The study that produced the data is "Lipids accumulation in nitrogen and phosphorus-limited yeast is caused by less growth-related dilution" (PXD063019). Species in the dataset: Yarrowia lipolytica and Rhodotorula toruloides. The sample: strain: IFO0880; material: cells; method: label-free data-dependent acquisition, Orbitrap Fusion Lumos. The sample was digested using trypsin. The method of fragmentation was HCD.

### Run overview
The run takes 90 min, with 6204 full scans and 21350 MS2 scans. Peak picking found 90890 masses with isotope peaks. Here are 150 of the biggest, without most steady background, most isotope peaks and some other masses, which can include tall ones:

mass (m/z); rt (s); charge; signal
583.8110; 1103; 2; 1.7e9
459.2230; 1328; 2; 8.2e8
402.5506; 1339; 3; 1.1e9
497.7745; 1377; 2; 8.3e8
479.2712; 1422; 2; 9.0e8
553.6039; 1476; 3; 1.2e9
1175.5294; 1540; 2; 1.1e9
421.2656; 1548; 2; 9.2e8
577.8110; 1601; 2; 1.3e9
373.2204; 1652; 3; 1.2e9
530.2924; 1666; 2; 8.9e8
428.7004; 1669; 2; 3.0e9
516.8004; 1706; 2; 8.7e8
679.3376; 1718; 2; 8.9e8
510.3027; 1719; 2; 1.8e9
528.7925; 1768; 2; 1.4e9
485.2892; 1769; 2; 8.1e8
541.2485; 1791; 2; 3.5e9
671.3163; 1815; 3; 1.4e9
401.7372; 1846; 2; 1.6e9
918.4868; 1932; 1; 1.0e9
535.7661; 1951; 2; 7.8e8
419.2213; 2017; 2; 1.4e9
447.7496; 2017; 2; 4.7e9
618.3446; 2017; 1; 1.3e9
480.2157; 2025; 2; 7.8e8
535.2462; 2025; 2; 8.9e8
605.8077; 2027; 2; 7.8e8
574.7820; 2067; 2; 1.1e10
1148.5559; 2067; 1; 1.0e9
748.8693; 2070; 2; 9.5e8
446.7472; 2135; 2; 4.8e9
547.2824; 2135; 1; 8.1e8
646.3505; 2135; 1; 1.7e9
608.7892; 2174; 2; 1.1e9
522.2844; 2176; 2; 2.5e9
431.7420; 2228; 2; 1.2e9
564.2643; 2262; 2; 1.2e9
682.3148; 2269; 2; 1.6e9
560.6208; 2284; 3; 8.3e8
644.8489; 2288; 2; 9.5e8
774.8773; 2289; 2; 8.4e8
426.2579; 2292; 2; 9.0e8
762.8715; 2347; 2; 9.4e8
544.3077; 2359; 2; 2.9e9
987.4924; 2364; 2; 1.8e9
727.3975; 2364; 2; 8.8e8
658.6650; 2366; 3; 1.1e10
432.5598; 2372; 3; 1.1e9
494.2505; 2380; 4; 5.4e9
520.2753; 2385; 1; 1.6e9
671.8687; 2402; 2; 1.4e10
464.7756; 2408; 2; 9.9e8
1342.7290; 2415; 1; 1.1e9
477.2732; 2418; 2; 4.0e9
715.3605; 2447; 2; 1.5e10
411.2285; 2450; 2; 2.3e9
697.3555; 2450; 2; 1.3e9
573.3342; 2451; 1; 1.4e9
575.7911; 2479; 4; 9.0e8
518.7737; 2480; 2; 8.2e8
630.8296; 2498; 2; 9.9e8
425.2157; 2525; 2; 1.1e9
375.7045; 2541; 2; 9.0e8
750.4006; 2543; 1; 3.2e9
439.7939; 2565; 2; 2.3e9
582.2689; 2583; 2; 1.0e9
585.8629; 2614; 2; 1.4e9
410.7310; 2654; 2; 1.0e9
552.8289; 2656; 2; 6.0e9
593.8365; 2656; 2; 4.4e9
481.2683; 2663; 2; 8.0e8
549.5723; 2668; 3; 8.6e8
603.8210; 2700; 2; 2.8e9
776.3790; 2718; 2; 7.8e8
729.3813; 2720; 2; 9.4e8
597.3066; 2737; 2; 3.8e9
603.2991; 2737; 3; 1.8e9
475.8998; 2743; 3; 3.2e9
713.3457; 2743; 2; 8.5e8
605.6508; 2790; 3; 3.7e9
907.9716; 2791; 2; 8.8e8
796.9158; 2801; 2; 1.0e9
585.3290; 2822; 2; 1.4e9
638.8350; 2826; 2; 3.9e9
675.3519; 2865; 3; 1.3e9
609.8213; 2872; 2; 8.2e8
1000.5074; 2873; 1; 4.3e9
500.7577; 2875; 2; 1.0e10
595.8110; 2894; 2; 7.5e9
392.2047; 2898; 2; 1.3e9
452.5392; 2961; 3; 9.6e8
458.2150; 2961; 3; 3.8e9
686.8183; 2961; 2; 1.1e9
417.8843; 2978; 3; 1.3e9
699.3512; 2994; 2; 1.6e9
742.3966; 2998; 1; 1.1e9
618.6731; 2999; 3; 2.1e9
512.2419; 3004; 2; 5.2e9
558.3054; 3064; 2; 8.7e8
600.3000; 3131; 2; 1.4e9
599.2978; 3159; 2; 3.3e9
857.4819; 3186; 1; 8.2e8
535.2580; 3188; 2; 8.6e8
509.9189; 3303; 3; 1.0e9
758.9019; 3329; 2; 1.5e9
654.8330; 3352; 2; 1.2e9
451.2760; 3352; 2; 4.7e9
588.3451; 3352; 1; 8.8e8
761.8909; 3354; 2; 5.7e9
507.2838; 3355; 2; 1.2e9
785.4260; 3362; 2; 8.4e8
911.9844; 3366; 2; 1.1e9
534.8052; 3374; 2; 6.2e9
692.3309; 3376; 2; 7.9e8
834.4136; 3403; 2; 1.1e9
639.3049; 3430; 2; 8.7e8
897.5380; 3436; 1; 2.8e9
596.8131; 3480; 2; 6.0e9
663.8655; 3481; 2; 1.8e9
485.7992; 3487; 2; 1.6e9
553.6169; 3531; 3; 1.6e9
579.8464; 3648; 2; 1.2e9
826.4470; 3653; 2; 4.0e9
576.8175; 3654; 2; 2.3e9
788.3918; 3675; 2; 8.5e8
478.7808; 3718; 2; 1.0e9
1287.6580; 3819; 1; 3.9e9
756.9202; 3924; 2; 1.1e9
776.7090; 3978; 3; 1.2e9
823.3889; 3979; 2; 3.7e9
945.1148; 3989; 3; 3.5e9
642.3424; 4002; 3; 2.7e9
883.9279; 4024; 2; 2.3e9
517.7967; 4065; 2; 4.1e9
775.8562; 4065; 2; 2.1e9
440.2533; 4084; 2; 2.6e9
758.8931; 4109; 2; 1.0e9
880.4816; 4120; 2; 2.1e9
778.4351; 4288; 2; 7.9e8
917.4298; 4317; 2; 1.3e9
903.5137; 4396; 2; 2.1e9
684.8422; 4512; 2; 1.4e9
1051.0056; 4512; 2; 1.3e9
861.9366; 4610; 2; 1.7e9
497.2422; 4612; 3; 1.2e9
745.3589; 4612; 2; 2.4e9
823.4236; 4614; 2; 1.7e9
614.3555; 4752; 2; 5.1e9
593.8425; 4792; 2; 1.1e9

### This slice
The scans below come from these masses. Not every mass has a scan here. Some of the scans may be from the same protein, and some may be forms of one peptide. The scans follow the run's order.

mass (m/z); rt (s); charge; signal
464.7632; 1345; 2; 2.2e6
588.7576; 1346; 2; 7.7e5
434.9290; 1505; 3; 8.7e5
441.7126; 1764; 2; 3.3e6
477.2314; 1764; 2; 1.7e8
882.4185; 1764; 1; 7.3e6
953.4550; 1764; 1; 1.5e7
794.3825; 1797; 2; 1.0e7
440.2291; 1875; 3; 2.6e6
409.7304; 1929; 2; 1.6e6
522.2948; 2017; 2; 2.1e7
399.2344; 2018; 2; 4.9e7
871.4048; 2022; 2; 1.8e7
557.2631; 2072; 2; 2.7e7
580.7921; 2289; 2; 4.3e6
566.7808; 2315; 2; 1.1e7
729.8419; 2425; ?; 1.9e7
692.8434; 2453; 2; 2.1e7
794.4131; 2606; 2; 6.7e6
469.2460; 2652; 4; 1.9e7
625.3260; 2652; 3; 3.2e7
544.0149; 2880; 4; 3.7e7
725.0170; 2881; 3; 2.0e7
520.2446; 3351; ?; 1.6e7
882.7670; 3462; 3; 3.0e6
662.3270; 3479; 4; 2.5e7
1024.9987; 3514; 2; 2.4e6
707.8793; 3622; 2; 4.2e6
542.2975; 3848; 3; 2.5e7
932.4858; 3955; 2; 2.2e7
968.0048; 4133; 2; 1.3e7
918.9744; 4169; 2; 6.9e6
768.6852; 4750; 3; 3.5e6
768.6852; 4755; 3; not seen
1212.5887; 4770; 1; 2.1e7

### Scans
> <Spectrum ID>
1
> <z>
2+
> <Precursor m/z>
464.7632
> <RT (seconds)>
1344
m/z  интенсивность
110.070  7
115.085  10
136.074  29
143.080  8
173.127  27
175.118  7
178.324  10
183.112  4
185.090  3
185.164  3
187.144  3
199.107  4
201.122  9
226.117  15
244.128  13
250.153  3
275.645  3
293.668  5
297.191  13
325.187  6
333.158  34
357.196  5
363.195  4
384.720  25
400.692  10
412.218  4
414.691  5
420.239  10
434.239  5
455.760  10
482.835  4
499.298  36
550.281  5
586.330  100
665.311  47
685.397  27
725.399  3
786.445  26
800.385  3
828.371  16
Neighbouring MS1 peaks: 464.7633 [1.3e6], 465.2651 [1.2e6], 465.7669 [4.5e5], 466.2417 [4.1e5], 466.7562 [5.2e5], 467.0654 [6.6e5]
Explained peaks:
175.118 → y1 +R
499.298 → y4 +PQV
250.153 → y4^2
586.330 → y5 +S
293.668 → y5^2
685.397 → y6 +V
786.445 → y7 +T
143.080 → b2 +AA
244.128 → b3 +T
384.720 → y7-H2O^2
420.239 → y8-H2O^2
226.117 → b3-H2O
325.187 → b4-H2O
412.218 → b5-H2O
115.085 → a2
455.760 → p-H2O^2
173.127 → internal TV-CO
183.112 → internal TV-H2O
185.090 → internal SP
201.122 → internal TV
Candidate: AATVSPQVR
Est. probability: 99%

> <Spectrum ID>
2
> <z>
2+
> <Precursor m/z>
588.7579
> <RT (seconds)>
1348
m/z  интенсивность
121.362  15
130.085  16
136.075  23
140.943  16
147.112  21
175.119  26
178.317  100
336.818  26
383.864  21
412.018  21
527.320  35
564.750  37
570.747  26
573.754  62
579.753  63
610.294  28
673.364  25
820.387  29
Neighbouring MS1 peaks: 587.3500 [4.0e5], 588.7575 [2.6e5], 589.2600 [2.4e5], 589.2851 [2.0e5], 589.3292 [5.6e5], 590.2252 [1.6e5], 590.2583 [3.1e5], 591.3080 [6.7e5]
Explained peaks: -
Candidate: no peptide assigned

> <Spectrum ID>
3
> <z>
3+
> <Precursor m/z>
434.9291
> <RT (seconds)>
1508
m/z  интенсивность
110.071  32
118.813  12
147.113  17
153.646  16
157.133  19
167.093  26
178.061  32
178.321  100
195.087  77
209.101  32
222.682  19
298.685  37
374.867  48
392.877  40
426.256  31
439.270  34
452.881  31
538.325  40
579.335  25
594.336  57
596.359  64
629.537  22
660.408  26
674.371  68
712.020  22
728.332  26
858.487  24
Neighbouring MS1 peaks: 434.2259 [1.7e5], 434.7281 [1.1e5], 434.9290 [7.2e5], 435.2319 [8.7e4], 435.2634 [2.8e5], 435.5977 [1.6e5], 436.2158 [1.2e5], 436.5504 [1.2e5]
Explained peaks:
596.359 → y5
298.685 → y5^2
439.270 → y8^2 +PAI
538.325 → y10^2 +PT
594.336 → b6
579.335 → y5-NH3
858.487 → b9-NH3
Candidate: ARPTPAIPARPR
Est. probability: 90%

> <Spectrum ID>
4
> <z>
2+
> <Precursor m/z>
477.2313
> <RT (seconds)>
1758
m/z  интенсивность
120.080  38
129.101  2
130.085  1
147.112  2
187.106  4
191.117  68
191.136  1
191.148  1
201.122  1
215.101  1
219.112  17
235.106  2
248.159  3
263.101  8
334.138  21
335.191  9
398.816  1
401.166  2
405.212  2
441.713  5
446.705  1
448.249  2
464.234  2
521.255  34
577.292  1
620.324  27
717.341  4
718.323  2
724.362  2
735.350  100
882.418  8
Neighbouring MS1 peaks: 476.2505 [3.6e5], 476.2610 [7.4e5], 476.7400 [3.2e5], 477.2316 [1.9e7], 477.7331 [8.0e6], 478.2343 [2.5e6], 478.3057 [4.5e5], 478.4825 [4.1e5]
Explained peaks:
147.112 → y1 +K
248.159 → y2 +T
335.191 → y3 +S
464.234 → y4 +E
521.255 → y5 +G
620.324 → y6 +V
735.350 → y7 +D
882.418 → y8 +F
441.713 → y8^2
219.112 → b2 +AF
334.138 → b3 +D
129.101 → y1-H2O
130.085 → y1-NH3
717.341 → y7-H2O
718.323 → y7-NH3
191.117 → a2
187.106 → internal DV-CO
215.101 → internal DV
235.106 → internal FD-CO
263.101 → internal FD
401.166 → internal DVGE
120.080 → Imm-F
Candidate: AFDVGESTK
Est. probability: 99%

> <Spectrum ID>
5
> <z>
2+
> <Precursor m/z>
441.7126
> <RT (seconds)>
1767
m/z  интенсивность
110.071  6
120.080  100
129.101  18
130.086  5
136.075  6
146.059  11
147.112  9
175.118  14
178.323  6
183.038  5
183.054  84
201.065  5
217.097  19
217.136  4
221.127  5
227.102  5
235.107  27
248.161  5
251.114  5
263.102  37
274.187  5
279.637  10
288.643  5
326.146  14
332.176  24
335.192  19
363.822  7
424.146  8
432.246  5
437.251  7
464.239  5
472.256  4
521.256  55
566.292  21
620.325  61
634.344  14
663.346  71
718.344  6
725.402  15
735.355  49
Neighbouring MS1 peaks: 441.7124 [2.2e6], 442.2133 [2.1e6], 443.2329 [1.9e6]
Relative to scan 4, the neutral mass is about 71.04 Da lighter. The two peak together, so the shorter may have broken off the longer in the ion source. Shared peaks include scan 4's y1, y2, y3, y4, y5, y6 and y7. Moved by the same mass: that scan's b3 to 263.102 (b2 here).
Explained peaks:
147.112 → y1 +K
248.161 → y2 +T
335.192 → y3 +S
464.239 → y4 +E
521.256 → y5 +G
620.325 → y6 +V
735.355 → y7 +D
263.102 → b2 +FD
129.101 → y1-H2O
130.086 → y1-NH3
235.107 → a2
120.080 → Imm-F
Candidate: FDVGESTK
Est. probability: 99%

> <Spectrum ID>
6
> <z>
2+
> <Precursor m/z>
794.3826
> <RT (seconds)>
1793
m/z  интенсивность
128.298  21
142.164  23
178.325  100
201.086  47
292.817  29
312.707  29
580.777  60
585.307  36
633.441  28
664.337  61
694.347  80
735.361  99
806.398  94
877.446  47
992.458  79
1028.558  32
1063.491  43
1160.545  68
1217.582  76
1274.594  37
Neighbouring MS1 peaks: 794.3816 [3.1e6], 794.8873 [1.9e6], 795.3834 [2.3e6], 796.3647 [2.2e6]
Explained peaks:
664.337 → y8
735.361 → y9 +A
806.398 → y10 +A
877.446 → y11 +A
992.458 → y12 +D
1063.491 → y13 +A
1160.545 → y14 +P
580.777 → y14^2
1217.582 → y15 +G
1274.594 → y16 +G
694.347 → y17^2 +L
201.086 → b2 +AE
Candidate: AELGGPADAAAGSSSAAGK
Est. probability: 99%

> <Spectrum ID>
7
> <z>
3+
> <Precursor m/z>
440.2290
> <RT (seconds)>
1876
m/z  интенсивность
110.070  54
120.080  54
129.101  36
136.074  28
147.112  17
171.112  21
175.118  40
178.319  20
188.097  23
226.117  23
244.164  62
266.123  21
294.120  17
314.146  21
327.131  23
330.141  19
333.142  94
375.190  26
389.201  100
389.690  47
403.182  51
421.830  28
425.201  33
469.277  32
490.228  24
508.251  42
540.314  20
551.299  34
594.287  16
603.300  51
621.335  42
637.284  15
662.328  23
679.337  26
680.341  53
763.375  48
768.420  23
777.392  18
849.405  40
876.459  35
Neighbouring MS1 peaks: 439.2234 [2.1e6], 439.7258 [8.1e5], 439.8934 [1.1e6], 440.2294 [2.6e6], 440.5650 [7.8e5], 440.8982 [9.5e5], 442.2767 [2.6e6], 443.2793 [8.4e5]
Explained peaks:
147.112 → y1 +K
244.164 → y2 +P
469.277 → y4 +PQ
540.314 → y5 +A
768.420 → y7 +DL
266.123 → b3 +HGA
403.182 → b4 +H
333.142 → b6^2 +FD
389.690 → b7^2 +L
849.405 → b8 +A
425.201 → b8^2
129.101 → y1-H2O
375.190 → a4
110.070 → Imm-H
120.080 → Imm-F
Candidate: HGAHFDLAPQPK via the M+1 peak
Est. probability: 99%

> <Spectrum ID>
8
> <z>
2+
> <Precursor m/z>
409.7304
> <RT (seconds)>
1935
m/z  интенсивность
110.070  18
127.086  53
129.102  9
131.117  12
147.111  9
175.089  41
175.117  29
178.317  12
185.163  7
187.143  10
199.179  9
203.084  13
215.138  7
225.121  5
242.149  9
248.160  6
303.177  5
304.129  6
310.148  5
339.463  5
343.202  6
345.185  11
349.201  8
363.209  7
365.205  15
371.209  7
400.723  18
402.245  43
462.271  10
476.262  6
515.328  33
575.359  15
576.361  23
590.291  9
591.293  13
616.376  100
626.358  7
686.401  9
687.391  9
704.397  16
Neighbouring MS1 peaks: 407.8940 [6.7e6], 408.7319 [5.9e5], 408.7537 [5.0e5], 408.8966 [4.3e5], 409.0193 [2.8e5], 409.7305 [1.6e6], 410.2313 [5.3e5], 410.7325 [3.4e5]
Explained peaks:
175.117 → y1 +R
303.177 → y2 +Q
402.245 → y3 +V
515.328 → y4 +L
616.376 → y5 +T
203.084 → b2 +AM
304.129 → b3 +T
365.205 → y6-H2O^2
175.089 → a2
400.723 → p-H2O^2
187.143 → internal TL-CO
215.138 → internal TL
Candidate: AMTLVQR
Est. probability: 80%

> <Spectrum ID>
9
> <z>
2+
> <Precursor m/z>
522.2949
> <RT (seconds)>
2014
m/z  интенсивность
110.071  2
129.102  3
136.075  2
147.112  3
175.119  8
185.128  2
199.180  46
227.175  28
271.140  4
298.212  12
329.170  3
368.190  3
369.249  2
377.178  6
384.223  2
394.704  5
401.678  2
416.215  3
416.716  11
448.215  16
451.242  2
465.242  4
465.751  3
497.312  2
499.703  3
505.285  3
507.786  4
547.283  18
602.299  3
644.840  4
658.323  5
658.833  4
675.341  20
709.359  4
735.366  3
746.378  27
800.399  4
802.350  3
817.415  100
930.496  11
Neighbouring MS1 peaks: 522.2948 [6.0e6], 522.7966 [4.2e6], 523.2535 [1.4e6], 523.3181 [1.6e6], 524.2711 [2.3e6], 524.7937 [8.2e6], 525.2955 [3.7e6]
Explained peaks:
175.119 → y1 +R
377.178 → y3 +SD
448.215 → y4 +A
547.283 → y5 +V
675.341 → y6 +Q
746.378 → y7 +A
817.415 → y8 +A
930.496 → y9 +L
465.751 → y9^2
227.175 → b2 +IL
298.212 → b3 +A
369.249 → b4 +A
497.312 → b5 +Q
329.170 → y6-H2O^2
199.180 → a2
185.128 → internal LA
271.140 → internal AAQ
384.223 → internal LAAQ
Candidate: ILAAQVASDR
Est. probability: 99%

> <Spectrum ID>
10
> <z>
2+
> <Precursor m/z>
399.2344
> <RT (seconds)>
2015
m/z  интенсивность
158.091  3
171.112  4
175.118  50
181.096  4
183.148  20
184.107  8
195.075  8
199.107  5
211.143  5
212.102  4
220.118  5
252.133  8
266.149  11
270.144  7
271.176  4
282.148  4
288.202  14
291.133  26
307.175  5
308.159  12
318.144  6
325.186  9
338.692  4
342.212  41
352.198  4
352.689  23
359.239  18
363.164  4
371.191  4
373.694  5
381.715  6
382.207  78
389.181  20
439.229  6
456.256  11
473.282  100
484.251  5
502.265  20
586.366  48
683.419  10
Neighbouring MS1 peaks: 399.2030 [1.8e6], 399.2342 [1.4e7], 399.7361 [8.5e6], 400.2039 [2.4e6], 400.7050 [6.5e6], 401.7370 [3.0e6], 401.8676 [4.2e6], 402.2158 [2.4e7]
Explained peaks:
175.118 → y1 +R
288.202 → y2 +L
359.239 → y3 +A
473.282 → y4 +N
586.366 → y5 +I
683.419 → y6 +P
342.212 → y6^2
212.102 → b2 +NP
325.186 → b3 +I
439.229 → b4 +N
158.091 → y1-NH3
271.176 → y2-NH3
456.256 → y4-NH3
195.075 → b2-NH3
307.175 → b3-H2O
308.159 → b3-NH3
184.107 → a2
183.148 → internal PI-CO
211.143 → internal PI
Candidate: NPINALR
Est. probability: 99%

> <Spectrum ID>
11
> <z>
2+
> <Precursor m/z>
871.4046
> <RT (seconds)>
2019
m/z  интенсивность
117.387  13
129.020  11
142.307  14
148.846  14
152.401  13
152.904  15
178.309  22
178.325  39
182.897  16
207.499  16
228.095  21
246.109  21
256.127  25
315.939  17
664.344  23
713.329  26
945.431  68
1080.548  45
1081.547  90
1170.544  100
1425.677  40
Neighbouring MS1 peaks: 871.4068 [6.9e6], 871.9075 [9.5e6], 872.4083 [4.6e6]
Explained peaks:
945.431 → y8
1170.544 → y11 +PGA
1425.677 → y14 +PGT
713.329 → y14^2
246.109 → b3 +SSA
228.095 → b3-H2O
256.127 → internal PGT
Candidate: SSAAPGTPGAPPMTNEEK
Est. probability: 60%

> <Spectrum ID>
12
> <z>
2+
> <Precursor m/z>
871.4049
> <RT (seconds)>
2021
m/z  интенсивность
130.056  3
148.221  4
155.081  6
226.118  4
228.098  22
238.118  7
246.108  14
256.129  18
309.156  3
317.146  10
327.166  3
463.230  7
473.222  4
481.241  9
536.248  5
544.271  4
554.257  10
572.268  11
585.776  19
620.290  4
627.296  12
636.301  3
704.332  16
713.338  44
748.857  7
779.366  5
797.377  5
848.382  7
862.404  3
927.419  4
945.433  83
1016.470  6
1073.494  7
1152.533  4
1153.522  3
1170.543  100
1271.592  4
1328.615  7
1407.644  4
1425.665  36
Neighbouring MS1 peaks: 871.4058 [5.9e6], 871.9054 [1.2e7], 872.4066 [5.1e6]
Explained peaks:
620.290 → y5
848.382 → y7 +PM
945.433 → y8 +P
1016.470 → y9 +A
1073.494 → y10 +G
1170.543 → y11 +P
585.776 → y11^2
1271.592 → y12 +T
636.301 → y12^2
1328.615 → y13 +G
1425.665 → y14 +P
713.338 → y14^2
748.857 → y15^2 +A
246.108 → b3 +SSA
317.146 → b4 +A
572.268 → b7 +PGT
797.377 → b10 +PGA
927.419 → y8-H2O
1152.533 → y11-H2O
1153.522 → y11-NH3
627.296 → y12-H2O^2
704.332 → y14-H2O^2
228.098 → b3-H2O
554.257 → b7-H2O
779.366 → b10-H2O
544.271 → a7
862.404 → p-H2O^2
155.081 → internal PG
226.118 → internal APG
238.118 → internal PGT-H2O
256.129 → internal PGT
327.166 → internal SAAP
481.241 → internal PGTPGA
Candidate: SSAAPGTPGAPPMTNEEK
Est. probability: 99%

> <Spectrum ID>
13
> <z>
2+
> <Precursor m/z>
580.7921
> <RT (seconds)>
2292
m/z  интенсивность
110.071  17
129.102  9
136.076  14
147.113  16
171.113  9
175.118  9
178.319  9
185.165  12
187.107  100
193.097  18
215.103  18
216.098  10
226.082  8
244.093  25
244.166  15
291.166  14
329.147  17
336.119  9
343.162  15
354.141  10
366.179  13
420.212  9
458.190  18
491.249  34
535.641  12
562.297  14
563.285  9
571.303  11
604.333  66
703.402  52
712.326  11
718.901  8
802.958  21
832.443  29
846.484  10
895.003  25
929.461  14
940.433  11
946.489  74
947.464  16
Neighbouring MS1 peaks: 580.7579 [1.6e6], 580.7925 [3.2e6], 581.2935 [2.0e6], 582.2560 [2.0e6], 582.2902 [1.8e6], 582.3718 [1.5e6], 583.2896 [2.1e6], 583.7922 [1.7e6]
Explained peaks:
147.113 → y1 +K
291.166 → y3 +GS
420.212 → y4 +E
491.249 → y5 +A
604.333 → y6 +I
703.402 → y7 +V
832.443 → y8 +E
946.489 → y9 +N
215.103 → b2 +DV
329.147 → b3 +N
458.190 → b4 +E
129.102 → y1-H2O
929.461 → y9-NH3
187.107 → a2
216.098 → internal NE-CO
226.082 → internal NE-H2O
244.093 → internal NE
343.162 → internal VNE
Candidate: DVNEVIAEGSK
Est. probability: 99%

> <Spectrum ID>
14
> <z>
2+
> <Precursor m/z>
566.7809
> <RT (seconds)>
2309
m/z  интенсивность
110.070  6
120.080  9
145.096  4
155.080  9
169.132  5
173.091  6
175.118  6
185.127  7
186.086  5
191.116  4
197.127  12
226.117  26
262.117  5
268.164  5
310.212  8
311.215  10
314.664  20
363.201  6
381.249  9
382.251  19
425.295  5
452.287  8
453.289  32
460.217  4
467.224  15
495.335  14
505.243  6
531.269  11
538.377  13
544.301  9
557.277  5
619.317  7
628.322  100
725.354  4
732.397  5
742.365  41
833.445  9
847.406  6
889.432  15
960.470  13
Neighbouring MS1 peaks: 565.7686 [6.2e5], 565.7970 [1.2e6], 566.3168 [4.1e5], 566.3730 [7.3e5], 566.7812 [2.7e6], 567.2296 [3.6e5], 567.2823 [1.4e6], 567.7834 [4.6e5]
Explained peaks:
175.118 → y1 +R
531.269 → y4 +PMQ
628.322 → y5 +P
314.664 → y5^2
742.365 → y6 +N
889.432 → y7 +F
960.470 → y8 +A
173.091 → b2 +AT
505.243 → b5 +AFN
155.080 → b2-H2O
226.117 → b3-H2O
145.096 → a2
262.117 → internal FN
120.080 → Imm-F
Candidate: ATAFNPPMQR
Est. probability: 99%

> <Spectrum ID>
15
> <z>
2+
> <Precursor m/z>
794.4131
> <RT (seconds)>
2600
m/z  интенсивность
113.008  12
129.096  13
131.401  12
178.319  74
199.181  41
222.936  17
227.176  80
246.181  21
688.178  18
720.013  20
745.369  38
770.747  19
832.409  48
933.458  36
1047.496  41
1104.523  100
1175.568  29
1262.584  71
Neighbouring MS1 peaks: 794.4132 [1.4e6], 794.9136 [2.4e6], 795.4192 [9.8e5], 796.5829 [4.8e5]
Explained peaks:
246.181 → y2 +VK
745.369 → y7
832.409 → y8 +S
933.458 → y9 +T
1047.496 → y10 +N
1104.523 → y11 +G
1175.568 → y12 +A
1262.584 → y13 +S
227.176 → b2 +LL
199.181 → a2
Candidate: LLVSAGNTSPSAEDVK
Est. probability: 99%

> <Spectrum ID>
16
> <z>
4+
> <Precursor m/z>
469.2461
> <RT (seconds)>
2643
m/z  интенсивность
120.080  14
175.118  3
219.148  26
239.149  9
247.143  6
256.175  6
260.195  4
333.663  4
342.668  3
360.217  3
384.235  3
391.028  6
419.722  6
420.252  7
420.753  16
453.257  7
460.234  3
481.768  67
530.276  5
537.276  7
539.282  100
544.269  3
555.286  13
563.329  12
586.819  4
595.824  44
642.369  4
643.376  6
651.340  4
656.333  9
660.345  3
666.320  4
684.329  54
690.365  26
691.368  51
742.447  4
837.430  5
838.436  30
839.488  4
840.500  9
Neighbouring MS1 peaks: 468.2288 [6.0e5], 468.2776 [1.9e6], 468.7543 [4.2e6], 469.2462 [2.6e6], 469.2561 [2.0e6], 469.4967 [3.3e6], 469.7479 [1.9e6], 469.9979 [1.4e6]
Explained peaks:
175.118 → y1 +R
563.329 → y5
360.217 → y6^2 +R
453.257 → y7^2 +W
481.768 → y8^2 +G
539.282 → y9^2 +D
595.824 → y10^2 +L
660.345 → y11^2 +E
256.175 → b2 +VR
555.286 → b5 +PDS
684.329 → b6 +E
342.668 → b6^2
530.276 → y9-H2O^2
586.819 → y10-H2O^2
651.340 → y11-H2O^2
239.149 → b2-NH3
120.080 → b2-NH3^2
537.276 → b5-H2O
666.320 → b6-H2O
333.663 → b6-H2O^2
656.333 → a6
Candidate: VRPDSELDGWRPPPPR
Est. probability: 99%

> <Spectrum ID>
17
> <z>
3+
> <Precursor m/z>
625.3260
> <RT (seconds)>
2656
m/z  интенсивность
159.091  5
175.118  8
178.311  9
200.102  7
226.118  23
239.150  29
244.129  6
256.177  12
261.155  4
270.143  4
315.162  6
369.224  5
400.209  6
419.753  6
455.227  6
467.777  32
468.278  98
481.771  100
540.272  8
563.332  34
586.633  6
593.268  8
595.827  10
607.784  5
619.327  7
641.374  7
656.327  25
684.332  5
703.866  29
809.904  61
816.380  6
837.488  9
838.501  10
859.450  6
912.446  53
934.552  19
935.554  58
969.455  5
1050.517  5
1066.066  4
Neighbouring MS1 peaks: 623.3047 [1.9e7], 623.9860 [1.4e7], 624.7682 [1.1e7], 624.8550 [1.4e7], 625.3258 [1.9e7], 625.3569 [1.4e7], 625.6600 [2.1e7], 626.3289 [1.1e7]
The same neutral mass as scan 16, in a different charge state and at about the same time. Recurring here: that scan's b2, b6, y1, y5, y8^2 and y10^2.
Explained peaks:
175.118 → y1 +R
369.224 → y3 +PP
563.332 → y5 +PP
481.771 → y8^2 +GWR
595.827 → y10^2 +LD
703.866 → y12^2 +SE
809.904 → y14^2 +PD
540.272 → y14^3
256.177 → b2 +VR
684.332 → b6
912.446 → b8 +LD
656.327 → b11^2 +GWR
239.150 → b2-NH3
226.118 → b4-NH3^2
619.327 → p-H2O^3
400.209 → internal GWR
159.091 → Imm-W
Candidate: VRPDSELDGWRPPPPR
Est. probability: 99%

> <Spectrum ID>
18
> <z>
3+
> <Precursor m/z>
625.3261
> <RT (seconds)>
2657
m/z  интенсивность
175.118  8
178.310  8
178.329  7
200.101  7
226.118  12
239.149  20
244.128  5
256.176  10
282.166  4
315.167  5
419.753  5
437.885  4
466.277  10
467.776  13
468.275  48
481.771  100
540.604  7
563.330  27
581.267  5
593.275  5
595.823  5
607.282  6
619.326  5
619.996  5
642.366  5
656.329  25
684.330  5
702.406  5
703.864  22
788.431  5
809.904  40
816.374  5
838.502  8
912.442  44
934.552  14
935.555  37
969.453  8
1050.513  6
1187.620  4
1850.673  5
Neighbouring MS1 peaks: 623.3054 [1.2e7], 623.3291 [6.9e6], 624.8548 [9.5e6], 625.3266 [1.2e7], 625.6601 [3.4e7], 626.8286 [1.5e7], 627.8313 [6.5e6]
The same precursor as scan 17 and at about the same time. Shared peaks include that scan's b8, b11^2, y1, y5, y8^2, y10^2, y12^2 and y14^2.
Explained peaks:
175.118 → y1 +R
466.277 → y4 +PPP
563.330 → y5 +P
282.166 → y5^2
481.771 → y8^2 +GWR
595.823 → y10^2 +LD
703.864 → y12^2 +SE
809.904 → y14^2 +PD
256.176 → b2 +VR
684.330 → b6
912.442 → b8 +LD
969.453 → b9 +G
656.329 → b11^2 +WR
702.406 → y6-NH3
239.149 → b2-NH3
226.118 → b4-NH3^2
619.326 → p-H2O^3
Candidate: VRPDSELDGWRPPPPR
Est. probability: 99%

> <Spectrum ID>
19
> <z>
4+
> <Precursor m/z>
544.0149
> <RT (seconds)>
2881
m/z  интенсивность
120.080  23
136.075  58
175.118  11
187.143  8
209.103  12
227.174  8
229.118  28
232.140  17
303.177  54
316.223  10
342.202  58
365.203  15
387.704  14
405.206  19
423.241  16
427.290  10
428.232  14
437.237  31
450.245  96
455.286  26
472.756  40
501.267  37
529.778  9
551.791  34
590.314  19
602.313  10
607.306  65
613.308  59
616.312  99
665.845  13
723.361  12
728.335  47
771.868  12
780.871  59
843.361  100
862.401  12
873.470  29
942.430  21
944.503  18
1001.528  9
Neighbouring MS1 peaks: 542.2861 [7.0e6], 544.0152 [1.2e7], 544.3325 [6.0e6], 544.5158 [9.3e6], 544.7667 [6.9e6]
Explained peaks:
175.118 → y1 +R
232.140 → y2 +G
303.177 → y3 +A
450.245 → y4 +F
613.308 → y5 +Y
728.335 → y6 +D
843.361 → y7 +D
942.430 → y8 +V
209.103 → b2 +AH
365.203 → b3 +R
590.314 → b6 +PGA
387.704 → b8^2 +PS
873.470 → b9 +V
437.237 → b9^2
944.503 → b10 +A
472.756 → b10^2
1001.528 → b11 +G
501.267 → b11^2
551.791 → b12^2 +T
616.312 → b13^2 +E
665.845 → b14^2 +V
723.361 → b15^2 +D
780.871 → b16^2 +D
862.401 → b17^2 +Y
428.232 → b9-H2O^2
607.306 → b13-H2O^2
771.868 → b16-H2O^2
229.118 → internal EV
120.080 → Imm-F
136.075 → Imm-Y
Candidate: AHRPGAPSVAGTEVDDYFAGR
Est. probability: 99%

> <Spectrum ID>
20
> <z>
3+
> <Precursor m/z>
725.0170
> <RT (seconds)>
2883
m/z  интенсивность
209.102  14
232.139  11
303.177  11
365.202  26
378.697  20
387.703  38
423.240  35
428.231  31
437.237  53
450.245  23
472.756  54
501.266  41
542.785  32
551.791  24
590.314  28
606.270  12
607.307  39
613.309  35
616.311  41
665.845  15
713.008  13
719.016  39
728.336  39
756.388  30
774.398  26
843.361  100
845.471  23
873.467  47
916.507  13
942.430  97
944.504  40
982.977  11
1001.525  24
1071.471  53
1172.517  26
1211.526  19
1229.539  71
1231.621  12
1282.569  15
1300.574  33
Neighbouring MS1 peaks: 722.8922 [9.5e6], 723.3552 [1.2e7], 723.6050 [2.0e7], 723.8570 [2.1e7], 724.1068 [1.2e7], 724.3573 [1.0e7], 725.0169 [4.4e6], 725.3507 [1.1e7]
Same neutral mass as scan 19, at another charge and at about the same time. The peaks in common include scan 19's b14^2, y2, y3, y4, y5, y6, y7 and y8.
Explained peaks:
232.139 → y2 +GR
303.177 → y3 +A
450.245 → y4 +F
613.309 → y5 +Y
728.336 → y6 +D
843.361 → y7 +D
942.430 → y8 +V
1071.471 → y9 +E
1172.517 → y10 +T
1229.539 → y11 +G
1300.574 → y12 +A
982.977 → y19^2
209.102 → b2 +AH
365.202 → b3 +R
590.314 → b6 +PGA
774.398 → b8 +PS
387.703 → b8^2
873.467 → b9 +V
437.237 → b9^2
944.504 → b10 +A
472.756 → b10^2
1001.525 → b11 +G
501.266 → b11^2
551.791 → b12^2 +T
1231.621 → b13 +E
616.311 → b13^2
665.845 → b14^2 +V
1211.526 → y11-H2O
606.270 → y11-H2O^2
1282.569 → y12-H2O
756.388 → b8-H2O
378.697 → b8-H2O^2
428.231 → b9-H2O^2
542.785 → b12-H2O^2
607.307 → b13-H2O^2
845.471 → a9
916.507 → a10
719.016 → p-H2O^3
Candidate: AHRPGAPSVAGTEVDDYFAGR
Est. probability: 99%

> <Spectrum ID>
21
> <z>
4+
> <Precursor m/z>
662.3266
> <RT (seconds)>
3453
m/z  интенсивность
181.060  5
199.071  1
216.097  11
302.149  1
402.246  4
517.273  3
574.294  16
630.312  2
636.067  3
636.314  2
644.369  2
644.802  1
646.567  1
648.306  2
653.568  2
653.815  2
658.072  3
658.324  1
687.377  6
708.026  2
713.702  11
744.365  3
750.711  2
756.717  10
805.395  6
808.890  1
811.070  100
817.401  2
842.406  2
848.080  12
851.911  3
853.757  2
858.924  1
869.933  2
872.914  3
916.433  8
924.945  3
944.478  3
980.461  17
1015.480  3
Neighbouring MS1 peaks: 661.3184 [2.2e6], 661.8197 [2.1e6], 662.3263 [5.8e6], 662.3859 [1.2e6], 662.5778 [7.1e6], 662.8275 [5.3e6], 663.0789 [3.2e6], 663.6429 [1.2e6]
Explained peaks:
402.246 → y3 +INR
517.273 → y4 +D
574.294 → y5 +G
687.377 → y6 +L
944.478 → y8 +EQ
869.933 → y15^2
713.702 → y18^3 +PFR
756.717 → y19^3 +E
811.070 → y20^3 +Y
853.757 → y21^3 +Q
216.097 → b2 +SQ
851.911 → b14^2
916.433 → b15^2 +E
980.461 → b16^2 +Q
199.071 → b2-NH3
658.072 → p-NH3^4
658.324 → p-NH3^4 iso1
Candidate: SQYEPFRPTRPDLDEQLGDINR
Est. probability: 99%

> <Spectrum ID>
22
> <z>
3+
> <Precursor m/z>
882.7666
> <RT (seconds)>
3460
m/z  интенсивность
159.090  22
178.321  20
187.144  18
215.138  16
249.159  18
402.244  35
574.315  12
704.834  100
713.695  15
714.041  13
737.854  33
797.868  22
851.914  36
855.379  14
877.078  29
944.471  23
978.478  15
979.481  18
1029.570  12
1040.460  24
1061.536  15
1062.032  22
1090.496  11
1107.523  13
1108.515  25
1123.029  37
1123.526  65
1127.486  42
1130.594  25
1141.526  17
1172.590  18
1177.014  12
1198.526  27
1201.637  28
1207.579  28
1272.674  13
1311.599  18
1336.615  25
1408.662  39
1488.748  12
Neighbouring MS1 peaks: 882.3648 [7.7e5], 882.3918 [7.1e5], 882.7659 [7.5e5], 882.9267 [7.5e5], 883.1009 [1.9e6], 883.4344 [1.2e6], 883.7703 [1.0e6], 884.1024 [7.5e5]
Same neutral mass as scan 21, in a different charge state and at about the same time. Shared peaks include scan 21's b14^2, y3 and y8.
Explained peaks:
402.244 → y3 +INR
944.471 → y8
1172.590 → y10 +LD
737.854 → b12^2
851.914 → b14^2 +LD
1123.029 → b19^2
1061.536 → y18-NH3^2
1207.579 → y20-NH3^2
877.078 → p-NH3^3
1062.032 → y18-NH3^2 iso1
1123.526 → b19^2 iso1
Candidate: SQYEPFRPTRPDLDEQLGDINR
Est. probability: 60%

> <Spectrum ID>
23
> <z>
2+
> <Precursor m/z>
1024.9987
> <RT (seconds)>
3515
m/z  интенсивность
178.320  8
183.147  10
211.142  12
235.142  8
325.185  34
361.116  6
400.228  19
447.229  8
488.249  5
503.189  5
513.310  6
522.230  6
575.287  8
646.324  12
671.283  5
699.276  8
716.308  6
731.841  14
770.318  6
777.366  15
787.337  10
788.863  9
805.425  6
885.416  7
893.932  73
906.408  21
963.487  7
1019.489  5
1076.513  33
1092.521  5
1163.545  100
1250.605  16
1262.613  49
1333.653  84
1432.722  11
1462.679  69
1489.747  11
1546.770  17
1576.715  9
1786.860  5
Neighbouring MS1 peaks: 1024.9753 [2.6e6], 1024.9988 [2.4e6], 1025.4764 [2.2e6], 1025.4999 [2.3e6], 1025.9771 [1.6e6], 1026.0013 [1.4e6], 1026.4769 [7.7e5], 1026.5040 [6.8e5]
Explained peaks:
400.228 → y3 +PQR
513.310 → y4 +L
805.425 → y6 +EY
963.487 → y8 +SA
1092.521 → y9 +E
1250.605 → y11 +GT
1462.679 → y13 +PD
731.841 → y13^2
1576.715 → y14 +N
788.863 → y14^2
1786.860 → y16 +PL
893.932 → y16^2
885.416 → y16-NH3^2
235.142 → a2
325.185 → internal PLN
Candidate: YVPLNPDGTESAEYLPQR
Est. probability: 99%

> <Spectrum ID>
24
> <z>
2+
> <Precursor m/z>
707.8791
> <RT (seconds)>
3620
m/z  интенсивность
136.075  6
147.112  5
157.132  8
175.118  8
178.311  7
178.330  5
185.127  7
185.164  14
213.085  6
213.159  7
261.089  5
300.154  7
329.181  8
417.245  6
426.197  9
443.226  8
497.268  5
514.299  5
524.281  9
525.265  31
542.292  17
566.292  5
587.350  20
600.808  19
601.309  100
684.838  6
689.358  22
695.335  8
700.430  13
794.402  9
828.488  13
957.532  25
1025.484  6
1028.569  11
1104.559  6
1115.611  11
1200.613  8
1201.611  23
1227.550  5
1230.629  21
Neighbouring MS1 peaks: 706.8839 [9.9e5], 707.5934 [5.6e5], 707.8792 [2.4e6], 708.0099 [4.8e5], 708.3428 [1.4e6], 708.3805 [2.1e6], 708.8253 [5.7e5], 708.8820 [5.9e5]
Explained peaks:
175.118 → y1 +R
417.245 → y3 +LE
587.350 → y5 +GL
700.430 → y6 +L
828.488 → y7 +Q
957.532 → y8 +E
1028.569 → y9 +A
1115.611 → y10 +S
1230.629 → y11 +D
185.127 → b2 +LA
300.154 → b3 +D
157.132 → a2
Candidate: LADSAEQLGLLER
Est. probability: 99%

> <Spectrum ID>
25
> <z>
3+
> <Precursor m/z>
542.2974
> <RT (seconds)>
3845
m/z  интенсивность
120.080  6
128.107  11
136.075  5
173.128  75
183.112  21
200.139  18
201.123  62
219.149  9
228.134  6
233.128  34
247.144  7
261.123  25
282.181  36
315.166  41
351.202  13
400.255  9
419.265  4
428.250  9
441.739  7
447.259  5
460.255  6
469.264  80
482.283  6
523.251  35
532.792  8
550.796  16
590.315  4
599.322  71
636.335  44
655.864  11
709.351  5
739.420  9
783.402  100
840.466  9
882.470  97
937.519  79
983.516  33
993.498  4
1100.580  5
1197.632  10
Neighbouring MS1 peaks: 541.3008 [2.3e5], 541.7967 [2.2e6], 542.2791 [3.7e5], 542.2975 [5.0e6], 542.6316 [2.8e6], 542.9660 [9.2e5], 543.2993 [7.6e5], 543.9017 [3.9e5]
Explained peaks:
482.283 → y4
739.420 → y7 +SAV
840.466 → y8 +T
937.519 → y9 +P
469.264 → y9^2
1100.580 → y10 +Y
550.796 → y10^2
1197.632 → y11 +P
599.322 → y11^2
655.864 → y12^2 +I
201.123 → b2 +SL
315.166 → b3 +N
428.250 → b4 +I
460.255 → y9-H2O^2
590.315 → y11-H2O^2
183.112 → b2-H2O
173.128 → a2
400.255 → a4
200.139 → internal LN-CO
228.134 → internal LN
233.128 → internal PY-CO
261.123 → internal PY
136.075 → Imm-Y
Candidate: SLNIPYPTSAVHIGR
Est. probability: 99%

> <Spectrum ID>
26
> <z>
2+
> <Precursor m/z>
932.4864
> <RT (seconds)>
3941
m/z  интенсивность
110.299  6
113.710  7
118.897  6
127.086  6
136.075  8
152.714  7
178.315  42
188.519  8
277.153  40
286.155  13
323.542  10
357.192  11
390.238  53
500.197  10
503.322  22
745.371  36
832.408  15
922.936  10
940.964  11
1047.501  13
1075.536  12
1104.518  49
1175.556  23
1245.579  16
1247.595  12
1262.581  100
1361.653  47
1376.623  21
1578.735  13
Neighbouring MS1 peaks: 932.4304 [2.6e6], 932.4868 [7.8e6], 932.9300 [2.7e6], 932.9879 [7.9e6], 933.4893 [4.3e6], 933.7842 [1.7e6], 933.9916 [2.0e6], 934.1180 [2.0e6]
Against scan 15, the neutral mass is about 276.15 Da heavier. The peaks in common include scan 15's y7, y8, y10, y11, y12 and y13. Moved by the same mass: that scan's b2 to 503.322 (b4 here).
Explained peaks:
745.371 → y7
832.408 → y8 +S
1047.501 → y10 +NT
1104.518 → y11 +G
1175.556 → y12 +A
1262.581 → y13 +S
1361.653 → y14 +V
277.153 → b2 +YL
390.238 → b3 +L
503.322 → b4 +L
500.197 → internal PSAED
136.075 → Imm-Y
Candidate: YLLLVSAGNTSPSAEDVK
Est. probability: 99%

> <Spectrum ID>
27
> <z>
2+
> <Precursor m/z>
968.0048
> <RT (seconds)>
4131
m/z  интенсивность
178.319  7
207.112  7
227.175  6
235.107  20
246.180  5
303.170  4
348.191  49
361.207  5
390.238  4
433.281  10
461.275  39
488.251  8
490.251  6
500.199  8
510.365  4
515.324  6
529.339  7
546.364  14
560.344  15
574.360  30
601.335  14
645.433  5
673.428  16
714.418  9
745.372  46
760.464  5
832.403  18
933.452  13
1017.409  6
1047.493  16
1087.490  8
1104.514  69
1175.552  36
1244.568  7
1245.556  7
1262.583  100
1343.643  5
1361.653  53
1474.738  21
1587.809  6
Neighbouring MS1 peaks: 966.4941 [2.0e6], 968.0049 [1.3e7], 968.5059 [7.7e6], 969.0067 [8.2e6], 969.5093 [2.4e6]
Relative to scan 26, this peptide measures about 71.04 Da heavier. Recurring here: that scan's y7, y8, y10, y11, y12, y13 and y14. Moved by the same mass: that scan's b2 to 348.191 (b3 here), b3 to 461.275 (b4 here), b4 to 574.360 (b5 here).
Explained peaks:
246.180 → y2 +VK
361.207 → y3 +D
490.251 → y4 +E
745.372 → y7 +PSA
832.403 → y8 +S
933.452 → y9 +T
1047.493 → y10 +N
1104.514 → y11 +G
1175.552 → y12 +A
1262.583 → y13 +S
1361.653 → y14 +V
1474.738 → y15 +L
1587.809 → y16 +L
235.107 → b2 +AY
348.191 → b3 +L
461.275 → b4 +L
574.360 → b5 +L
673.428 → b6 +V
760.464 → b7 +S
1087.490 → y11-NH3
1244.568 → y13-H2O
1245.556 → y13-NH3
1343.643 → y14-H2O
207.112 → a2
433.281 → a4
546.364 → a5
645.433 → a6
227.175 → internal LL
390.238 → internal YLL
500.199 → internal PSAED
Candidate: AYLLLVSAGNTSPSAEDVK
Est. probability: 99%

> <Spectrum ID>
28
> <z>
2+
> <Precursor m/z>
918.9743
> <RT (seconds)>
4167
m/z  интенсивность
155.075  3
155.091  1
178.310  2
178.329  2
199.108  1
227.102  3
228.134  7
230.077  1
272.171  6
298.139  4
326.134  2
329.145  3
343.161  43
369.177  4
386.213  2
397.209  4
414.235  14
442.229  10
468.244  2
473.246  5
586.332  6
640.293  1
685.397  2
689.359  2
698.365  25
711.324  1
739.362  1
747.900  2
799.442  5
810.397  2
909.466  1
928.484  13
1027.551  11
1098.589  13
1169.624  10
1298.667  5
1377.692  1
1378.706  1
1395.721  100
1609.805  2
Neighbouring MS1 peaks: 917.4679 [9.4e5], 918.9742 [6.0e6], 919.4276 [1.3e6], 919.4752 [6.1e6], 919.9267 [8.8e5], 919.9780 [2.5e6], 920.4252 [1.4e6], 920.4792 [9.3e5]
Explained peaks:
272.171 → y2 +PR
386.213 → y3 +N
473.246 → y4 +S
586.332 → y5 +L
685.397 → y6 +V
799.442 → y7 +N
928.484 → y8 +E
1027.551 → y9 +V
1098.589 → y10 +A
1169.624 → y11 +A
1298.667 → y12 +E
1395.721 → y13 +P
698.365 → y13^2
747.900 → y14^2 +V
1609.805 → y15 +D
228.134 → b2 +LN
343.161 → b3 +D
442.229 → b4 +V
739.362 → b7 +PEA
810.397 → b8 +A
909.466 → b9 +V
1378.706 → y13-NH3
689.359 → y13-H2O^2
326.134 → b3-NH3
414.235 → a4
199.108 → internal PE-CO
227.102 → internal PE
230.077 → internal ND
298.139 → internal PEA
329.145 → internal NDV
369.177 → internal PEAA
397.209 → internal VPEA
468.244 → internal PEAAV
Candidate: LNDVPEAAVENVLSNPR
Est. probability: 99%

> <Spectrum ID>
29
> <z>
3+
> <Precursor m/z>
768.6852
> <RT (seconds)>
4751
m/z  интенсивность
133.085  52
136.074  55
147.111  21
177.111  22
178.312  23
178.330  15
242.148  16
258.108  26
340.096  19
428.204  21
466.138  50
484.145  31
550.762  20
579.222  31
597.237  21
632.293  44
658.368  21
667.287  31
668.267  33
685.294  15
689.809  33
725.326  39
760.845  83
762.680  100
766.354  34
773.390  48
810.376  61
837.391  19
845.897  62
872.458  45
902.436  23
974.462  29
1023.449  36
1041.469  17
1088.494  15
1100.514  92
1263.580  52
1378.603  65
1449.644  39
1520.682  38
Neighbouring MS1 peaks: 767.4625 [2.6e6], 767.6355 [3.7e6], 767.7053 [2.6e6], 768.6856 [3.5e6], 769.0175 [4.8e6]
Explained peaks:
147.111 → y1 +K
658.368 → y5
773.390 → y6 +D
872.458 → y7 +V
1100.514 → y8 +C(nem)
550.762 → y8^2
1263.580 → y9 +Y
632.293 → y9^2
1378.603 → y10 +D
689.809 → y10^2
1449.644 → y11 +A
725.326 → y11^2
1520.682 → y12 +A
760.845 → y12^2
810.376 → y13^2 +V
845.897 → y14^2 +A
902.436 → y15^2 +L
974.462 → y17^2 +GS
1088.494 → y18^2 +C(nem)
685.294 → b6
1041.469 → b10
340.096 → b2-NH3
484.145 → b4-NH3
597.237 → b5-NH3
667.287 → b6-H2O
668.267 → b6-NH3
766.354 → b7-H2O
837.391 → b8-H2O
1023.449 → b10-H2O
762.680 → p-H2O^3
242.148 → internal AVA
258.108 → internal AAD
136.074 → Imm-Y
Candidate: QC(nem)GSLAVAADYC(nem)VDNHFLK
Est. probability: 99%

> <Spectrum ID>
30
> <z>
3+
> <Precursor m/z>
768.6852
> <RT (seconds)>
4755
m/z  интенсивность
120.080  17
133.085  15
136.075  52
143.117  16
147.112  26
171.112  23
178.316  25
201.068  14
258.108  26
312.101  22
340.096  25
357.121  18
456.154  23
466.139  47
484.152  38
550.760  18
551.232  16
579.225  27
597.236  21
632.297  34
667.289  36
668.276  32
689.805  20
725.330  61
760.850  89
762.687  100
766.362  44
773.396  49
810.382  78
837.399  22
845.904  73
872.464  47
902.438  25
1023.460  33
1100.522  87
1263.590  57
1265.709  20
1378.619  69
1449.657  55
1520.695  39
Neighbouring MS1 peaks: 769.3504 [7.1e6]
The same precursor as scan 29 and at about the same time. Recurring here: scan 29's y10^2, y11, y11^2, y12, y12^2, y13^2, y14^2 and y15^2.
Explained peaks:
147.112 → y1 +K
773.396 → y6
872.464 → y7 +V
1100.522 → y8 +C(nem)
550.760 → y8^2
1263.590 → y9 +Y
632.297 → y9^2
1378.619 → y10 +D
689.805 → y10^2
1449.657 → y11 +A
725.330 → y11^2
1520.695 → y12 +A
760.850 → y12^2
810.382 → y13^2 +V
845.904 → y14^2 +A
902.438 → y15^2 +L
357.121 → b2 +QC(nem)
340.096 → b2-NH3
484.152 → b4-NH3
597.236 → b5-NH3
667.289 → b6-H2O
668.276 → b6-NH3
766.362 → b7-H2O
837.399 → b8-H2O
1023.460 → b10-H2O
762.687 → p-H2O^3
143.117 → internal AV-CO
171.112 → internal AV
258.108 → internal AAD
120.080 → Imm-F
136.075 → Imm-Y
Candidate: QC(nem)GSLAVAADYC(nem)VDNHFLK
Est. probability: 99%

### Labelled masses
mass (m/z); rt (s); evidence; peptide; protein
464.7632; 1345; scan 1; AATVSPQVR; HECT-type E3 ubiquitin transferase (A0A0K3C8X7)
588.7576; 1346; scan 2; no label; -
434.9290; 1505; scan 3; ARPTPAIPARPR; BY PROTMAP: gi|472585646|gb|EMS23197.1| tRNA-splicing endonuclease [Rhodosporidium toruloides NP11] gi|647400666|emb|CDR46333.1| RHTO0S12e03224g1_1 [Rhodosporidium toruloides] (A0A0K3CQG7)
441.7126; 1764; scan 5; FDVGESTK; D-lactate dehydratase (A0A061AL91)
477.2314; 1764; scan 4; AFDVGESTK; D-lactate dehydratase (A0A061AL91)
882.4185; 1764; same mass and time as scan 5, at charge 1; FDVGESTK; D-lactate dehydratase (A0A061AL91)
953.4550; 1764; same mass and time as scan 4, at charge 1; AFDVGESTK; D-lactate dehydratase (A0A061AL91)
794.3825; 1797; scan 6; AELGGPADAAAGSSSAAGK; HECT-type E3 ubiquitin transferase (A0A0K3C8X7)
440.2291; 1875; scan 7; HGAHFDLAPQPK via the M+1 peak; BY PROTMAP: gi|647402411|emb|CDR48665.1| RHTO0S19e01970g1_1 [Rhodosporidium toruloides] (A0A0K3CQ03)
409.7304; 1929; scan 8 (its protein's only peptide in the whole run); AMTLVQR (uncertain); Outer membrane protein, IML2, mitochondrial/Tetratricopeptide repeat protein 39 (A0A511K6P6), if the peptide is right (rests on one peptide)
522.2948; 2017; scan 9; ILAAQVASDR; HECT-type E3 ubiquitin transferase (A0A0K3C8X7)
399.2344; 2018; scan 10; NPINALR; RHTO0S02e03532g1_1 (A0A061AG50)
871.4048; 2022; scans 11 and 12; SSAAPGTPGAPPMTNEEK; RHTO0S02e03532g1_1 (A0A061AG50)
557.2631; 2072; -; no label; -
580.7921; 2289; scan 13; DVNEVIAEGSK; 60s Acidic ribosomal protein-domain containing protein (A0A0K3CKG0)
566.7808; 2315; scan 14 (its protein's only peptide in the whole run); ATAFNPPMQR; Uncharacterized protein (A0A0K3CUM1) (rests on one peptide)
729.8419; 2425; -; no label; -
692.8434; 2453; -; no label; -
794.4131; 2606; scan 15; LLVSAGNTSPSAEDVK; 60s Acidic ribosomal protein-domain containing protein (A0A0K3CKG0)
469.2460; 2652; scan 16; VRPDSELDGWRPPPPR; D-lactate dehydratase (A0A061AL91)
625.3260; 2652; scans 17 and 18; VRPDSELDGWRPPPPR; D-lactate dehydratase (A0A061AL91)
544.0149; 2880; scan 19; AHRPGAPSVAGTEVDDYFAGR; BY PROTMAP: gi|647402411|emb|CDR48665.1| RHTO0S19e01970g1_1 [Rhodosporidium toruloides] (A0A0K3CQ03)
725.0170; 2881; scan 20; AHRPGAPSVAGTEVDDYFAGR; BY PROTMAP: gi|647402411|emb|CDR48665.1| RHTO0S19e01970g1_1 [Rhodosporidium toruloides] (A0A0K3CQ03)
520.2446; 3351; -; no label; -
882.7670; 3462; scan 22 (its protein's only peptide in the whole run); SQYEPFRPTRPDLDEQLGDINR (uncertain); FGENESH: predicted gene_6.97 protein (A0A0K3CC69), if the peptide is right (rests on one peptide)
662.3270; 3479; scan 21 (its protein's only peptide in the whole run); SQYEPFRPTRPDLDEQLGDINR; FGENESH: predicted gene_6.97 protein (A0A0K3CC69) (rests on one peptide)
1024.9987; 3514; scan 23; YVPLNPDGTESAEYLPQR; BY PROTMAP: gi|647402411|emb|CDR48665.1| RHTO0S19e01970g1_1 [Rhodosporidium toruloides] (A0A0K3CQ03)
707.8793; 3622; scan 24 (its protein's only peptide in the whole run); LADSAEQLGLLER; BY PROTMAP: gi|472583857|gb|EMS21473.1| two-component system, chemotaxis family, sensor kinase Cph1 [Rhodosporidium toruloides NP11] gi|647403657|emb|CDR49748.1| RHTO0S31e00738g1_1 [Rhodosporidium... (A0A0K3CR20) (rests on one peptide)
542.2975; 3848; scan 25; SLNIPYPTSAVHIGR; BY PROTMAP: gi|647402411|emb|CDR48665.1| RHTO0S19e01970g1_1 [Rhodosporidium toruloides] (A0A0K3CQ03)
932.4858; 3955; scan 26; YLLLVSAGNTSPSAEDVK; 60s Acidic ribosomal protein-domain containing protein (A0A0K3CKG0)
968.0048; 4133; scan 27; AYLLLVSAGNTSPSAEDVK; 60s Acidic ribosomal protein-domain containing protein (A0A0K3CKG0)
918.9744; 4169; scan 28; LNDVPEAAVENVLSNPR; BY PROTMAP: gi|472585646|gb|EMS23197.1| tRNA-splicing endonuclease [Rhodosporidium toruloides NP11] gi|647400666|emb|CDR46333.1| RHTO0S12e03224g1_1 [Rhodosporidium toruloides] (A0A0K3CQG7)
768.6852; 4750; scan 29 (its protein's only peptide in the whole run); QC(nem)GSLAVAADYC(nem)VDNHFLK; FGENESH: predicted gene_8.424 protein (A0A0K3CIB7) (rests on one peptide)
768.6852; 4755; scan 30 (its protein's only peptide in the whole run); QC(nem)GSLAVAADYC(nem)VDNHFLK; FGENESH: predicted gene_8.424 protein (A0A0K3CIB7) (rests on one peptide)
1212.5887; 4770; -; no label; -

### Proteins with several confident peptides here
- Scans 1, 6 and 9: 3 peptides of HECT-type E3 ubiquitin transferase (FGENESH: predicted gene_1.791, A0A0K3C8X7). These scans cover residues 887-895, 1243-1252 and 1295-1313 of its 2059 residues.
- Scans 3 and 28: 2 peptides of BY PROTMAP: gi|472585646|gb|EMS23197.1| tRNA-splicing endonuclease [Rhodosporidium toruloides NP11] gi|647400666|emb|CDR46333.1| RHTO0S12e03224g1_1 [Rhodosporidium toruloides] (FGENESH: predicted gene_14.131, A0A0K3CQG7). These scans cover residues 213-229 and 1080-1091 of its 2046 residues.
- Scans 4, 5, 16, 17 and 18: 3 peptides of D-lactate dehydratase (RHTO0S_03e08614g, A0A061AL91). These scans cover residues 104-112 and 132-147 of its 462 residues.
- Scans 7, 19, 20, 23 and 25: 4 peptides of BY PROTMAP: gi|647402411|emb|CDR48665.1| RHTO0S19e01970g1_1 [Rhodosporidium toruloides] (FGENESH: predicted gene_13.231, A0A0K3CQ03). These scans cover residues 225-239, 348-359, 809-829 and 1061-1078 of its 1080 residues.
- Scans 10 and 12: 2 peptides of RHTO0S02e03532g1_1 (RHTO0S_02e03532g, A0A061AG50). These scans cover residues 301-307 and 446-463 of its 512 residues. Scan 11 may belong here too.
- Scans 13, 15, 26 and 27: 4 peptides of 60s Acidic ribosomal protein-domain containing protein (FGENESH: predicted gene_9.127, A0A0K3CKG0). These scans cover residues 6-24 and 50-60 of its 110 residues.